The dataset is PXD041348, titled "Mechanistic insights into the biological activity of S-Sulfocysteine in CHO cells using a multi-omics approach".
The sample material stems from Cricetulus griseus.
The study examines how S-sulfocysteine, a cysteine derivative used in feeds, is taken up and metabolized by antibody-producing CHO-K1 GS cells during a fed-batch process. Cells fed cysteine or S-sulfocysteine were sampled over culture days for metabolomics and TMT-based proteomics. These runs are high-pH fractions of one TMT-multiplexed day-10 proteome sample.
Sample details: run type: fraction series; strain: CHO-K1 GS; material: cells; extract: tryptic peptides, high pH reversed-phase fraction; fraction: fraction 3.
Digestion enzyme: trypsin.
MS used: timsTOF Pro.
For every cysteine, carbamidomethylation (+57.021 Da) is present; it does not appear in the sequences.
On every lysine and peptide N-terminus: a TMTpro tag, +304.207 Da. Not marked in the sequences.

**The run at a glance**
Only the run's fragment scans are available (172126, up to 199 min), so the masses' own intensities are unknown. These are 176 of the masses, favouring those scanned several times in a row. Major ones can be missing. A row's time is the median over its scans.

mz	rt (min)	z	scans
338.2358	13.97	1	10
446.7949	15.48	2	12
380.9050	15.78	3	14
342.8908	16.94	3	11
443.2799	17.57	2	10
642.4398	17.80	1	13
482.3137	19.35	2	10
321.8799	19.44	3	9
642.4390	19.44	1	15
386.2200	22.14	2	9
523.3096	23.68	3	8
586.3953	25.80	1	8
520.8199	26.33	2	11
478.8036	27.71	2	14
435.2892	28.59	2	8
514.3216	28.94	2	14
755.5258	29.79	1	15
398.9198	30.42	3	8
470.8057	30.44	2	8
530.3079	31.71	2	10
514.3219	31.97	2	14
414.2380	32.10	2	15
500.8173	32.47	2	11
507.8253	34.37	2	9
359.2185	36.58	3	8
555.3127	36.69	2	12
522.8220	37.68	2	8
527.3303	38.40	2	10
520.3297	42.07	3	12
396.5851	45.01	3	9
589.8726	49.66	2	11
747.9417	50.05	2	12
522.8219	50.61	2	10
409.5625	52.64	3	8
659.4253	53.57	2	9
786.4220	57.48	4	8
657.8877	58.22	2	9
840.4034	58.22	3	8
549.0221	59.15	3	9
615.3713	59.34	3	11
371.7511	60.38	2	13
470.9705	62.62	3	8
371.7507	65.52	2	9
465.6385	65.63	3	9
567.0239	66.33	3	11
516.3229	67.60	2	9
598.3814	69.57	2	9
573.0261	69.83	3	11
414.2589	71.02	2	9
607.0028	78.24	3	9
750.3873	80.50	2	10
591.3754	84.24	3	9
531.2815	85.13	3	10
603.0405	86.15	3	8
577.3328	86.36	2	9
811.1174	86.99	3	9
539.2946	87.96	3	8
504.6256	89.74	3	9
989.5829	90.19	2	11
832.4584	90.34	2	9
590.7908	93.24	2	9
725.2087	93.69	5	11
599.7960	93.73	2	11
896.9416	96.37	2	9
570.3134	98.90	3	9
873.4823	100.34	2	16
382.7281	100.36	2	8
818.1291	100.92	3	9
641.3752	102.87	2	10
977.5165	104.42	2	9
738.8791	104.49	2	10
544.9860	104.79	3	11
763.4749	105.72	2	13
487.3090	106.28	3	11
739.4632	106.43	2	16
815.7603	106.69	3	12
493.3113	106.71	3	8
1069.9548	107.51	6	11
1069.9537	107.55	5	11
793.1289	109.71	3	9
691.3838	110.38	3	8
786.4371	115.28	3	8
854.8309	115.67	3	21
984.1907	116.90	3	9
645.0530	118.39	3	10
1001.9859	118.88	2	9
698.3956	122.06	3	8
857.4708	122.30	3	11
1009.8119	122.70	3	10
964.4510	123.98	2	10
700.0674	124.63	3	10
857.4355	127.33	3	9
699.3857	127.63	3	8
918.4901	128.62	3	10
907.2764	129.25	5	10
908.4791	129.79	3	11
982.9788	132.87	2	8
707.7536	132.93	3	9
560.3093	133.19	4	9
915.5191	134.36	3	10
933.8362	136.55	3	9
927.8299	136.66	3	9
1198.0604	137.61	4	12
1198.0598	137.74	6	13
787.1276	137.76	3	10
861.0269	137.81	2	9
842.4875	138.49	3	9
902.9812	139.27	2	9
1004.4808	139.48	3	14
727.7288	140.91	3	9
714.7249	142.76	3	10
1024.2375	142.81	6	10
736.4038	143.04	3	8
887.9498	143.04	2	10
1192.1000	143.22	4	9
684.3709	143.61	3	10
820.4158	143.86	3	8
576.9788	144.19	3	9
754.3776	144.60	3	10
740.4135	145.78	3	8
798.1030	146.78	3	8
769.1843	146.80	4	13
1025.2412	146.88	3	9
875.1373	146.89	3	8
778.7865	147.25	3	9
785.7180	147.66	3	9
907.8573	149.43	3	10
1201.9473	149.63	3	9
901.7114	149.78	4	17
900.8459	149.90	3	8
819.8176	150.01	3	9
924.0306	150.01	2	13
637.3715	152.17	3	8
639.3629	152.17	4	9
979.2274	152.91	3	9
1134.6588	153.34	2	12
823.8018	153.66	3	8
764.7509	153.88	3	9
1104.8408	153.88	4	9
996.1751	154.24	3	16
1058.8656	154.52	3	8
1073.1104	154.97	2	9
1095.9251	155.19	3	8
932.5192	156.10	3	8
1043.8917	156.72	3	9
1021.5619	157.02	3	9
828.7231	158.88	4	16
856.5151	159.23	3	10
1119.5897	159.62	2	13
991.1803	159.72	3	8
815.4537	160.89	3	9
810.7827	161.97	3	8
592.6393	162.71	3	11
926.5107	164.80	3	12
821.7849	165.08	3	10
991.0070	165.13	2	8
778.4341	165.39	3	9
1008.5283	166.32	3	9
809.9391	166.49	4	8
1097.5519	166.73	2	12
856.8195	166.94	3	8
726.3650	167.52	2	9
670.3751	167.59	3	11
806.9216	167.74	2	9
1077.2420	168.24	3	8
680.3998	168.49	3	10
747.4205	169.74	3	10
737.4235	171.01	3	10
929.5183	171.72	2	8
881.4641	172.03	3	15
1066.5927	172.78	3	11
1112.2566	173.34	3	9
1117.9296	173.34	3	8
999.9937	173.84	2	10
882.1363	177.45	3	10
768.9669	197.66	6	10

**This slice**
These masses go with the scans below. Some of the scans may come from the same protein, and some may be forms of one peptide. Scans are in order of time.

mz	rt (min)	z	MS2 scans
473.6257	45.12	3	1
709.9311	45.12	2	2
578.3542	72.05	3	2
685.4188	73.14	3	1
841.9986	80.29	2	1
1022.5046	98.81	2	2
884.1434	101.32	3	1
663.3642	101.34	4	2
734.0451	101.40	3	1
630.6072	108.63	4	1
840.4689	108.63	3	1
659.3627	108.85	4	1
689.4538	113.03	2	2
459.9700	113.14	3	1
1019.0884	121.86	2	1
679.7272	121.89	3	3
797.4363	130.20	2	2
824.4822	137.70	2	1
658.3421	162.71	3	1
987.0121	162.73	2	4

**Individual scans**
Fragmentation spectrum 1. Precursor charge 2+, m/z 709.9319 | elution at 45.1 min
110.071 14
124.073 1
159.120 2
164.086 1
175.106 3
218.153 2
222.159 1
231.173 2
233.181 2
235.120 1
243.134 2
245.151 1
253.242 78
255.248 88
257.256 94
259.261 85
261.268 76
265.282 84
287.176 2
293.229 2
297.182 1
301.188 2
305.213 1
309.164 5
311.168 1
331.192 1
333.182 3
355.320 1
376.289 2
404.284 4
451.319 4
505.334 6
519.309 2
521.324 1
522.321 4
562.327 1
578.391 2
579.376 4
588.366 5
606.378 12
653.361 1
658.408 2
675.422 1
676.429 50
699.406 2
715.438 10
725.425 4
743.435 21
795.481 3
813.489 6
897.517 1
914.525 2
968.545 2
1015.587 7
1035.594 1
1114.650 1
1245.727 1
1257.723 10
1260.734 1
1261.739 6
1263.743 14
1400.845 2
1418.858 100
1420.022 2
Rank 1: VTTHPGAK (almost certain, 99%)
From: protein deglycase (Park7, G3IEU2)
Assigned peaks: 1418.858 precursor, 676.429 y4, 743.435 b4, 110.071 imm. H, 606.378 b3, 715.438 a4, 1015.587 y7, 505.334 b2, 813.489 y5, 588.366 b3-H2O, 404.284 b1, 725.425 b4-H2O, 579.376 y3, 451.319 y1, 968.545 b7, 376.289 a1, 578.391 a3, 914.525 y6, 897.517 b6, 305.213 whole tag

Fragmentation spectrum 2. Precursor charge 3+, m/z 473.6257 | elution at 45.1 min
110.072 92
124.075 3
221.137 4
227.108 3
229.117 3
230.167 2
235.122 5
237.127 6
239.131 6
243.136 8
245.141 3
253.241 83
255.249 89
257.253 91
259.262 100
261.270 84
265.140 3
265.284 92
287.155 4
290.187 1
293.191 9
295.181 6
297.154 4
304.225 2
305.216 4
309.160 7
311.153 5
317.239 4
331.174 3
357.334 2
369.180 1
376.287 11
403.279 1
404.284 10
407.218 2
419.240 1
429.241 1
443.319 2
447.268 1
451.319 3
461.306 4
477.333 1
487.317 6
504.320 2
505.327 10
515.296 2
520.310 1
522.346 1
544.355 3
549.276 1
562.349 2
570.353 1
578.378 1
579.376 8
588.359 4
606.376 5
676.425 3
The same neutral mass as scan 1, in a different charge state and at about the same time. Recurring here: that scan's b1, b2, b3, y1, y3 and y4.
Rank 1: VTTHPGAK (almost certain, 98%)
From: protein deglycase (Park7, G3IEU2)
Assigned peaks: 110.072 imm. H, 376.287 a1, 404.284 b1, 505.327 b2, 579.376 y3, 487.317 b2-H2O, 606.376 b3, 305.216 whole tag, 588.359 b3-H2O, 676.425 y4, 451.319 y1, 562.349 y3-NH3, 477.333 a2, 578.378 a3

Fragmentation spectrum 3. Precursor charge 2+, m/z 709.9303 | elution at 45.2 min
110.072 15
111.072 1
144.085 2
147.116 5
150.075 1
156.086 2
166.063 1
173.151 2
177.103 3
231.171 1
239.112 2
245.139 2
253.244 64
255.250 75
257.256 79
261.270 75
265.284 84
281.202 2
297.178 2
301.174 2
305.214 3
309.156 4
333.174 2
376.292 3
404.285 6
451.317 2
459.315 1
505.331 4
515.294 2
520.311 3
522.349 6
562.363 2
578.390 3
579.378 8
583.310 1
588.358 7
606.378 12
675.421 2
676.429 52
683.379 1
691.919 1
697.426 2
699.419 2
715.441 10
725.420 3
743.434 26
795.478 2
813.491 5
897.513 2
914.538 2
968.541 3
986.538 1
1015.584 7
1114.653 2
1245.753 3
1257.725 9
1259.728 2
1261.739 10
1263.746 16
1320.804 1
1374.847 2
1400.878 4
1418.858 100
The same precursor as scan 1 and at about the same time. Recurring here: scan 1's b6, b7, y1, y3, y4, y5, y6 and y7.
Rank 1: VTTHPGAK (almost certain, 99%)
From: protein deglycase (Park7, G3IEU2)
Assigned peaks: 1418.858 precursor, 676.429 y4, 743.434 b4, 110.072 imm. H, 606.378 b3, 715.441 a4, 579.378 y3, 1015.584 y7, 588.358 b3-H2O, 404.285 b1, 522.349 y2, 813.491 y5, 505.331 b2, 725.420 b4-H2O, 968.541 b7, 376.292 a1, 578.390 a3, 305.214 whole tag, 914.538 y6, 897.513 b6, 451.317 y1

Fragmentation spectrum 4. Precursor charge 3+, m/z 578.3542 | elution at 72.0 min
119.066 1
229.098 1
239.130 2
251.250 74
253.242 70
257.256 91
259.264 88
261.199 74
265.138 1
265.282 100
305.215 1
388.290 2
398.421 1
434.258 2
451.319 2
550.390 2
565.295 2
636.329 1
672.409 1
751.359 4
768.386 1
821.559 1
Rank 1: EMADKVK (highly likely, 90%)
From: protein deglycase (Park7, G3IEU2)
Assigned peaks: 751.359 b4, 451.319 y1, 550.390 y2, 565.295 b2, 434.258 b1, 636.329 b3, 305.215 whole tag

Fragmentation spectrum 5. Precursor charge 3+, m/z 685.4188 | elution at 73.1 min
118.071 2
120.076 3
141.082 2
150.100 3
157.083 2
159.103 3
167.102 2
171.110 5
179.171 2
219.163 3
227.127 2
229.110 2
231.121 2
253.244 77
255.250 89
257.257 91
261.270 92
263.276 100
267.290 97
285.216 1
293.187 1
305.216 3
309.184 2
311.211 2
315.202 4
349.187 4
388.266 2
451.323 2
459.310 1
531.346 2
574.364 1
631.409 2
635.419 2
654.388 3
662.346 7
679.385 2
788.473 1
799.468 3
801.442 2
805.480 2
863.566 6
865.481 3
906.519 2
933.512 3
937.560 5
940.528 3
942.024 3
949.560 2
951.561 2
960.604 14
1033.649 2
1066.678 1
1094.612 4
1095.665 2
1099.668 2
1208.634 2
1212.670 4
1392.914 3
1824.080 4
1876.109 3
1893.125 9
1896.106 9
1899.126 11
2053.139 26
Rank 1: NQDKPPTLTK (highly likely, 90%)
From: Ceramide synthase 5 (Cers5, A0A8C2LR61)
Assigned peaks: 960.604 y6, 662.346 b3, 863.566 y5, 305.216 whole tag, 1392.914 y7, 451.323 y1

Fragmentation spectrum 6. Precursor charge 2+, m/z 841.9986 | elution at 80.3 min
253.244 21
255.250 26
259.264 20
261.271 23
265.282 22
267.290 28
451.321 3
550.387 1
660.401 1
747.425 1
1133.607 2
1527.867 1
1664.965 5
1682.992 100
Rank 1: QNLSESAVVK (highly likely, 90%)
From: protein deglycase (Park7, G3IEU2)
Assigned peaks: 1682.992 precursor, 451.321 y1, 1133.607 b8, 660.401 b3, 747.425 b4, 550.387 y2

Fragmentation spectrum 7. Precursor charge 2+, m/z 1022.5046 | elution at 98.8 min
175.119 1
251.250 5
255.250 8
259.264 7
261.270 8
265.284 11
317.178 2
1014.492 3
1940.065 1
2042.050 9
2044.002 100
Rank 1: QCWQNYPYQPLSR (about even, 60%)
From: Ceramide synthase 5 (Cers5, A0A8C2LR61), if the peptide is right
Assigned peaks: 2044.002 precursor, 175.119 y1

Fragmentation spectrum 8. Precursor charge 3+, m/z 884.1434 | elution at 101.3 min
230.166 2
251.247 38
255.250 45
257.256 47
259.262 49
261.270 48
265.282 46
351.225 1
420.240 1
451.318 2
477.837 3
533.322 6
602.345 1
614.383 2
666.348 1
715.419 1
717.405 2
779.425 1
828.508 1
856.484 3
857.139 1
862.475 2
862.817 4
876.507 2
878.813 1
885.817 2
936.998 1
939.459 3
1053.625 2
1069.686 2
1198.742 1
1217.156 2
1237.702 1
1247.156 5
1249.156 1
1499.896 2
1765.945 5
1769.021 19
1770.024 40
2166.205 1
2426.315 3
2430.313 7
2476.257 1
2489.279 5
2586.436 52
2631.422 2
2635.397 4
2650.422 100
Rank 1: DVM[+15.9949]ICPDTSLEDAKK (highly likely, 90%)
From: protein deglycase (Park7, G3IEU2)
Assigned peaks: 2650.422 precursor, 862.817 precursor-CH4SO³⁺, 939.459 b5, 856.484 y10²⁺, 477.837 y3²⁺, 1499.896 y8, 1069.686 y4, 451.318 y1, 779.425 b4, 420.240 b1, 1198.742 y5, 602.345 b3-CH4SO, 666.348 b3

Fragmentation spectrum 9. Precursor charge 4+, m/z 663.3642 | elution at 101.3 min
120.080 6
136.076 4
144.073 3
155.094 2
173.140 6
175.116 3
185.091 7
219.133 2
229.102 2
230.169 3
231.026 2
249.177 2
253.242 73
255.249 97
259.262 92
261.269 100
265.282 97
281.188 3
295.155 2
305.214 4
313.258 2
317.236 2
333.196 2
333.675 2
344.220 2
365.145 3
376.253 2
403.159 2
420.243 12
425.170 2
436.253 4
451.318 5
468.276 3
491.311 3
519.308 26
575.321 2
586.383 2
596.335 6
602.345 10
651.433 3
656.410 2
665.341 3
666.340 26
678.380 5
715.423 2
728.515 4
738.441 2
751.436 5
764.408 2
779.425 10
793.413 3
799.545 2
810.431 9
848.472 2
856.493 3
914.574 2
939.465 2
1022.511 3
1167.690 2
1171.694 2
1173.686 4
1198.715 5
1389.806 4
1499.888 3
The same neutral mass as scan 8, in a different charge state and at about the same time. The peaks in common include that scan's b1, b3, b4, b5, y1, y8 and y10²⁺.
Rank 1: DVM[+15.9949]ICPDTSLEDAKK (highly likely, 90%)
From: protein deglycase (Park7, G3IEU2)
Assigned peaks: 666.340 b3, 519.308 b2, 420.243 b1, 779.425 b4, 602.345 b3-CH4SO, 451.318 y1, 751.436 a4, 1198.715 y5, 305.214 whole tag, 1499.888 y8, 856.493 y10²⁺, 491.311 a2, 939.465 b5, 656.410 y6²⁺

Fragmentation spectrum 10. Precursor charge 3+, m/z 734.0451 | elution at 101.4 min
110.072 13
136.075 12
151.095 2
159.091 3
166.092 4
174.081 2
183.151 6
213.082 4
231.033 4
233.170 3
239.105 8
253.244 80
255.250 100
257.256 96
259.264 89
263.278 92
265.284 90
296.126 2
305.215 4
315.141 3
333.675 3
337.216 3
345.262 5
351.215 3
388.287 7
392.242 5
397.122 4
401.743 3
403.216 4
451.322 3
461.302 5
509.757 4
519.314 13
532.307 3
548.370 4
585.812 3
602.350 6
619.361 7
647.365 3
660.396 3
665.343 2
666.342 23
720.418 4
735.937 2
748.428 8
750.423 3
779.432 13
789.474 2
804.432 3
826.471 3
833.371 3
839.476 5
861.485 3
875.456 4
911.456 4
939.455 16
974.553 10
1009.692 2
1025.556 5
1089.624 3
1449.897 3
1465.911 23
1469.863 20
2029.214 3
Rank 1: DVM[+15.9949]ICPDTSLED[-18.0106]AK (less likely, 25%)
From: protein deglycase (Park7, G3IEU2), if the peptide is right
Assigned peaks: 666.342 b3, 939.455 b5, 779.432 b4, 519.314 b2, 748.428 y4, 602.350 y3-NH3, 392.242 a1, 305.215 whole tag, 451.322 y1, 861.485 y5

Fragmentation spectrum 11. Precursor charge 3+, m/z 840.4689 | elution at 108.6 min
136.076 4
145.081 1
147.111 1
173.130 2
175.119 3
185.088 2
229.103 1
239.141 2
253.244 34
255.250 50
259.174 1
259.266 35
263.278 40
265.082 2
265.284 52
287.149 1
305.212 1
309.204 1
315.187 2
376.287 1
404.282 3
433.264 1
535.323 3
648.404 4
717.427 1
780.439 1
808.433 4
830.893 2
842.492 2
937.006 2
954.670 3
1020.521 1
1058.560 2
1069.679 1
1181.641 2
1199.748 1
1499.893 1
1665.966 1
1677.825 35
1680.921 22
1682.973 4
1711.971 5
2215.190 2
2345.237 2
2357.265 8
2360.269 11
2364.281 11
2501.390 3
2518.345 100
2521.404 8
Against scan 8, the neutral mass is about 131.02 Da lighter. Recurring here: that scan's y4 and y8. Moved by the same mass: scan 8's b3 to 535.323 (b2 here), b4 to 648.404 (b3 here), b5 to 808.433 (b4 here).
Rank 1: VMICPDTSLEDAKK (highly likely, 85%)
From: protein deglycase (Park7, G3IEU2)
Assigned peaks: 1711.971 y10, 648.404 b3, 808.433 b4, 404.282 b1, 954.670 y3, 535.323 b2, 1058.560 y13²⁺, 1499.893 y8, 305.212 whole tag, 1069.679 y4, 780.439 a4, 1020.521 b6, 376.287 a1

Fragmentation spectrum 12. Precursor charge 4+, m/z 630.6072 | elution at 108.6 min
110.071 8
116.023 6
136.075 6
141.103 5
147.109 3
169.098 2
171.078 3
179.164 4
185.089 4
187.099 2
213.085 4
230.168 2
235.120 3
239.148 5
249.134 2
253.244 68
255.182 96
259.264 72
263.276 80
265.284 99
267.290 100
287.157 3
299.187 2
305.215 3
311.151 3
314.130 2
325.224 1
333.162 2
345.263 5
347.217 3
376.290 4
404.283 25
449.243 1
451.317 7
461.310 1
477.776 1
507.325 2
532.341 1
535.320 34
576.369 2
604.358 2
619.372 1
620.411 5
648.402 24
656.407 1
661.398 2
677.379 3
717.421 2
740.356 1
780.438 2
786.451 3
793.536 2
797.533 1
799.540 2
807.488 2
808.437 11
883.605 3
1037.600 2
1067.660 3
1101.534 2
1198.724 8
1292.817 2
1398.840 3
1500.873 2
The same neutral mass as scan 11, at another charge and at about the same time. Recurring here: that scan's b1, b2, b3 and b4.
Rank 1: VMICPDTSLEDAKK (almost certain, 99%)
From: protein deglycase (Park7, G3IEU2)
Assigned peaks: 535.320 b2, 404.283 b1, 648.402 b3, 808.437 b4, 1198.724 y5, 451.317 y1, 620.411 a3, 376.290 a1, 1398.840 y7, 305.215 whole tag, 780.438 a4, 507.325 a2, 656.407 y6²⁺

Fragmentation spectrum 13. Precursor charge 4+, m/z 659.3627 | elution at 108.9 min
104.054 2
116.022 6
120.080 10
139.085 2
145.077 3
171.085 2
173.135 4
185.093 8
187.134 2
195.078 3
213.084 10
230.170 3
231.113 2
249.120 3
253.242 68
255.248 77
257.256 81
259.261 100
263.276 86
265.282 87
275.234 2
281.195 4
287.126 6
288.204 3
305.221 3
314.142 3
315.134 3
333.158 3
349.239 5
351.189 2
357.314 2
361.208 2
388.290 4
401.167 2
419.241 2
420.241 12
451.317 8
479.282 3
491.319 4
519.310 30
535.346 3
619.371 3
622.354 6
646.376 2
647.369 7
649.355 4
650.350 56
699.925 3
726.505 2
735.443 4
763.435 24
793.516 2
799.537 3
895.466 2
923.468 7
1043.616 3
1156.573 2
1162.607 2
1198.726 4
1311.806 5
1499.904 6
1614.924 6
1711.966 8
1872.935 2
Against scan 8, the neutral mass is about 15.99 Da lighter. Recurring here: that scan's b1, y1, y5 and y8. Moved by the same mass: scan 8's b3 to 650.350, b4 to 763.435, b5 to 923.468.
Rank 1: DVMICPDTSLEDAKK (almost certain, 99%)
From: protein deglycase (Park7, G3IEU2)
Assigned peaks: 650.350 b3, 519.310 b2, 763.435 b4, 420.241 b1, 1711.966 y10, 451.317 y1, 923.468 b5, 1499.904 y8, 1614.924 y9, 622.354 a3, 1311.806 y6, 735.443 a4, 1198.726 y5, 491.319 a2, 619.371 internal DAK, 699.925 y7²⁺, 535.346 y4²⁺, 104.054 imm. M, 895.466 a5, 401.167 internal PDTS

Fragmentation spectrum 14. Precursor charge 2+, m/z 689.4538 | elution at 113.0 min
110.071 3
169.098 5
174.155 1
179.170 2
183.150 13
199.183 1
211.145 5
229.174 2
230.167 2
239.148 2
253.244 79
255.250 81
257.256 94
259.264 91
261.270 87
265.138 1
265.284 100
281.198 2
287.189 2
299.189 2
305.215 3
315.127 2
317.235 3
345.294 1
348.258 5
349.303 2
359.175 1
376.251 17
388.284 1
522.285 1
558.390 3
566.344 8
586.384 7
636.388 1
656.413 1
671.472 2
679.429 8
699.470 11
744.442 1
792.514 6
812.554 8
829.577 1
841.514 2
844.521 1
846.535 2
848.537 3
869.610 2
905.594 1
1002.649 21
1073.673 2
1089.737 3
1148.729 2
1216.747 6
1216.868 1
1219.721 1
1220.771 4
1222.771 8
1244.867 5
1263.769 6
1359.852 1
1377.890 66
Rank 1: APLLLKD (highly likely, 90%)
From: protein deglycase (Park7, G3IEU2)
Assigned peaks: 1377.890 precursor, 1002.649 y6, 376.251 b1, 699.470 b4, 679.429 y3, 566.344 y2, 812.554 b5, 586.384 b3, 792.514 y4, 348.258 a1, 1244.867 b6, 558.390 a3, 305.215 whole tag, 671.472 a4, 905.594 y5, 1216.868 a6

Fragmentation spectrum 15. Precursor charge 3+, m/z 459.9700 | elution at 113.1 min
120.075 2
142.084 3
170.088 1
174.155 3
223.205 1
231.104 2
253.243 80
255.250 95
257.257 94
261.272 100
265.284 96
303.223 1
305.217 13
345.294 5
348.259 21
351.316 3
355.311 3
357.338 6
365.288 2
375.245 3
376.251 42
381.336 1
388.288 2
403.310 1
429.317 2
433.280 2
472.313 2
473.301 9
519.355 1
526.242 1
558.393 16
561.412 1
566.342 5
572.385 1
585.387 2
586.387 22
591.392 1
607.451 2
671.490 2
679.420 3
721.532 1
Same neutral mass as scan 14, in a different charge state and at about the same time. Shared peaks include that scan's b1, b3, y2 and y3.
Rank 1: APLLLKD (highly likely, 95%)
From: protein deglycase (Park7, G3IEU2)
Assigned peaks: 376.251 b1, 586.387 b3, 348.259 a1, 558.393 a3, 473.301 b2, 566.342 y2, 679.420 y3

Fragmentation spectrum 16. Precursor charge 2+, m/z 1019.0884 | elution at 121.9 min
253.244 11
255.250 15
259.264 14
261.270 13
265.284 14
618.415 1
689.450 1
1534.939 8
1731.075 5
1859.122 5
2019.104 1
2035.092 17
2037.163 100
Rank 1: VTIAGLAGKDPVQC (highly likely, 90%)
From: protein deglycase (Park7, G3IEU2)
Assigned peaks: 2037.163 precursor, 1534.939 b10, 1731.075 b12, 1859.122 b13, 689.450 b4, 618.415 b3

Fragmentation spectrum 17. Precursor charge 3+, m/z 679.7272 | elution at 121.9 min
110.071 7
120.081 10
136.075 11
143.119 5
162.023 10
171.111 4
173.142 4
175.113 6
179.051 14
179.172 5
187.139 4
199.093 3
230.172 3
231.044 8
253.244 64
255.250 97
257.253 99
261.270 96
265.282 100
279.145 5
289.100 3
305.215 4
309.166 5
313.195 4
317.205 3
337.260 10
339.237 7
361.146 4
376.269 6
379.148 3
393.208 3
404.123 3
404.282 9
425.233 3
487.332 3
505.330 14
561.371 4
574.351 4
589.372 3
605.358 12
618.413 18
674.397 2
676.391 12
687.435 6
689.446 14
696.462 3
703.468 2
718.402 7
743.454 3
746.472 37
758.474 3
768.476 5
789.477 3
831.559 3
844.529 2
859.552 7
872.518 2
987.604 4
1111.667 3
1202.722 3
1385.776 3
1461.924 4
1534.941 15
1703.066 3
Same neutral mass as scan 16, in a different charge state and at about the same time. The peaks in common include scan 16's b3, b4 and b10.
Rank 1: VTIAGLAGKDPVQC (almost certain, 99%)
From: protein deglycase (Park7, G3IEU2)
Assigned peaks: 746.472 b5, 618.413 b3, 1534.941 b10, 505.330 b2, 689.446 b4, 179.051 y1, 404.282 b1, 859.552 b6, 987.604 b8, 305.215 whole tag, 831.559 a6

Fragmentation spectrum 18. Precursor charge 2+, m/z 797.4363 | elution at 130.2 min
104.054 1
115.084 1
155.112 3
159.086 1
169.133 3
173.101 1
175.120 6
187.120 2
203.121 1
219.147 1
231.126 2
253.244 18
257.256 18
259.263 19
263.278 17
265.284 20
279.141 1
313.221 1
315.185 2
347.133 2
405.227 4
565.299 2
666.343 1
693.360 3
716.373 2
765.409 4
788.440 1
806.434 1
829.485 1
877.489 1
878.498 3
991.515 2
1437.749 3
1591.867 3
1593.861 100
Rank 1: METVIPVDVMR (highly likely, 90%)
From: protein deglycase (Park7, G3IEU2)
Assigned peaks: 1593.861 precursor, 175.120 y1, 765.409 b4, 405.227 y3, 878.498 b5, 716.373 y6, 565.299 b2, 666.343 b3, 104.054 imm. M, 788.440 precursor-H2O²⁺

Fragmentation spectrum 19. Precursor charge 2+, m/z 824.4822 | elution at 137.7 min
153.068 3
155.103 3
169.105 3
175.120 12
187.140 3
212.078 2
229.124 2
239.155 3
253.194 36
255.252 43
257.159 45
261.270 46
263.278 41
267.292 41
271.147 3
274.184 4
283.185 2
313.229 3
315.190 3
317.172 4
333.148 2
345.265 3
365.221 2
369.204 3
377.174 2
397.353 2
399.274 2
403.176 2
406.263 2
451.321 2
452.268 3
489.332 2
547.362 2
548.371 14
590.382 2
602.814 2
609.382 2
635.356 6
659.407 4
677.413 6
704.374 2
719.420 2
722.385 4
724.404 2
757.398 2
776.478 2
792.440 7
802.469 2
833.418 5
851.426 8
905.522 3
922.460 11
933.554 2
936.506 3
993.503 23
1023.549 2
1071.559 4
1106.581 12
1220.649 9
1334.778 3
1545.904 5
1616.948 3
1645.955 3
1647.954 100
Rank 1: TLAETLVNLDVR (highly likely, 90%)
From: Serine/threonine-protein phosphatase 6 regulatory ankyrin repeat subunit C isoform X2 (Ankrd52, A0A9J7J7H1)
Assigned peaks: 1647.954 precursor, 257.159 y2-NH3, 175.120 y1, 274.184 y2, 802.469 b5-H2O, 590.382 b3, 933.554 b6, 719.420 b4, 406.263 b1
Probably mixed in: CAVSEAAIILNSCVEPK (3+), giving 451.321 y1, 548.371 y2, 677.413 y3, 722.385 b4, 776.478 y4, 851.426 b5, 922.460 b6, 936.506 y5, 993.503 b7, 1023.549 y6, 1106.581 b8

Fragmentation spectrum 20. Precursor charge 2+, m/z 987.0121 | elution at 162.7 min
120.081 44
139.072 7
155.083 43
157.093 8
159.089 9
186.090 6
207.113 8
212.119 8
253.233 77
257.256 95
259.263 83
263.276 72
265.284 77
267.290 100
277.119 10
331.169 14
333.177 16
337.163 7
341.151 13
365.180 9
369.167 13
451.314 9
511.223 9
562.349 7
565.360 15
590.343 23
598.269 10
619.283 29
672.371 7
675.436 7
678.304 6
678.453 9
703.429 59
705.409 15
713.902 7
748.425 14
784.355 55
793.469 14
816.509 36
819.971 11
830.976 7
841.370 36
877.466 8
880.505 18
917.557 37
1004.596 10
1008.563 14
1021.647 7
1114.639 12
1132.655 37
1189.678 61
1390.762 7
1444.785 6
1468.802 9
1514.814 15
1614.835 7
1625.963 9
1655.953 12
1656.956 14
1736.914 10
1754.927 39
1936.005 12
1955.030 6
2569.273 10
Rank 1: DGLILTSQGPGTSFEF (almost certain, 99%)
From: protein deglycase (Park7, G3IEU2)
Assigned peaks: 1189.678 b9, 703.429 b4, 784.355 y7, 120.081 imm. F, 917.557 b6, 1132.655 b8, 841.370 y8, 816.509 b5, 590.343 b3, 1514.814 b13-NH3, 1114.639 b8-H2O, 1004.596 b7, 277.119 y2-H2O, 511.223 y4-H2O, 562.349 a3, 675.436 a4, 1444.785 b12

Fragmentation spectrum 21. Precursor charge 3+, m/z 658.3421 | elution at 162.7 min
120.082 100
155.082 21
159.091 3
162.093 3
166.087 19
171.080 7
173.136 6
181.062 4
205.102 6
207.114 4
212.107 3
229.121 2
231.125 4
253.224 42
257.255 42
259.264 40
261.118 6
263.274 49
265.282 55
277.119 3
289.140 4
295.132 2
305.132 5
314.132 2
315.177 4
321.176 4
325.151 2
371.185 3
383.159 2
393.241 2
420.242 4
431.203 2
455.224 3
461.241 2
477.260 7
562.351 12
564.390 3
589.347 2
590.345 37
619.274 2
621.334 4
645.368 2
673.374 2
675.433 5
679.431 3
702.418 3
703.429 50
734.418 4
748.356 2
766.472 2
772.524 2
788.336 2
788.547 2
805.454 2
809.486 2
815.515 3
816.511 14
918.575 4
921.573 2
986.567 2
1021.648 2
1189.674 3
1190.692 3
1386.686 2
Same neutral mass as scan 20, at another charge and at about the same time. The peaks in common include that scan's b3, b4, b5 and b9.
Rank 1: DGLILTSQGPGTSFEF (almost certain, 99%)
From: protein deglycase (Park7, G3IEU2)
Assigned peaks: 120.082 imm. F, 703.429 b4, 590.345 b3, 166.087 y1, 816.511 b5, 562.351 a3, 477.260 b2, 675.433 a4, 420.242 b1, 277.119 y2-H2O, 1189.674 b9, 295.132 y2, 619.274 internal PGTSFE, 986.567 b7-H2O

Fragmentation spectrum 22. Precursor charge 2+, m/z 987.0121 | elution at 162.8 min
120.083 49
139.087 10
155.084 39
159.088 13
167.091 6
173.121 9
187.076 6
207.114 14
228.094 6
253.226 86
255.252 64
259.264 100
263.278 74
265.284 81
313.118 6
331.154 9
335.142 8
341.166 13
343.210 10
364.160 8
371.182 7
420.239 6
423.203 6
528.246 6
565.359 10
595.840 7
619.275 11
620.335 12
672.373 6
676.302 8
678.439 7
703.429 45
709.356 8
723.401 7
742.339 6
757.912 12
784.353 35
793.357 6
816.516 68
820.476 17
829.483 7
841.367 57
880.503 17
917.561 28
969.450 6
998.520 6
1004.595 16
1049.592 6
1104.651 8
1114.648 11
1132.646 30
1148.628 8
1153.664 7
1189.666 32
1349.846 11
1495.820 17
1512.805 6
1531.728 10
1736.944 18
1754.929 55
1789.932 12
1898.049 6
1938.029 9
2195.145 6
The same precursor as scan 20 and at about the same time. Recurring here: scan 20's b4, b5, b6, b7, b8, b9, y7 and y8.
Rank 1: DGLILTSQGPGTSFEF (highly likely, 90%)
From: protein deglycase (Park7, G3IEU2)
Assigned peaks: 816.516 b5, 841.367 y8, 120.083 imm. F, 703.429 b4, 784.353 y7, 1189.666 b9, 1132.646 b8, 917.561 b6, 1004.595 b7, 1789.932 b15-H2O, 619.275 internal PGTSFE, 1114.648 b8-H2O, 1104.651 a8, 969.450 y9, 420.239 b1

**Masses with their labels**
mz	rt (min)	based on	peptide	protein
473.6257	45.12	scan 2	VTTHPGAK	Park7
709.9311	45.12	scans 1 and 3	VTTHPGAK	Park7
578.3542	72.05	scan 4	EMADKVK	Park7
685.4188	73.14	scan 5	NQDKPPTLTK	Cers5
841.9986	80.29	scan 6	QNLSESAVVK	Park7
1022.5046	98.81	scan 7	QCWQNYPYQPLSR (uncertain)	Cers5, if the peptide is right
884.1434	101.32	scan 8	DVM[+15.9949]ICPDTSLEDAKK	Park7
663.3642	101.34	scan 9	DVM[+15.9949]ICPDTSLEDAKK	Park7
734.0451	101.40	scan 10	DVM[+15.9949]ICPDTSLED[-18.0106]AK (only a guess)	Park7, if the peptide is right
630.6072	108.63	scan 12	VMICPDTSLEDAKK	Park7
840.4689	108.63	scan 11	VMICPDTSLEDAKK	Park7
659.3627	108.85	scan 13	DVMICPDTSLEDAKK	Park7
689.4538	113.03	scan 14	APLLLKD	Park7
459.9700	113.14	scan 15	APLLLKD	Park7
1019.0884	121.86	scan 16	VTIAGLAGKDPVQC	Park7
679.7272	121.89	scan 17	VTIAGLAGKDPVQC	Park7
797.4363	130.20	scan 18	METVIPVDVMR	Park7
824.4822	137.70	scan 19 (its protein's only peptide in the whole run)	TLAETLVNLDVR	Ankrd52 (rests on one peptide)
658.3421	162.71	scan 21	DGLILTSQGPGTSFEF	Park7
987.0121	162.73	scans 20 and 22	DGLILTSQGPGTSFEF	Park7

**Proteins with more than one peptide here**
- Scans 1, 2, 3, 4, 6, 8, 9, 11, 12, 13, 14, 15, 16, 17, 18, 20, 21 and 22: 9 peptides of protein deglycase (Park7, G3IEU2). These scans cover residues 17-27, 33-46, 49-63, 80-89, 123-130, 149-164 and 176-189 of its 189 residues. Scan 10 may belong here too.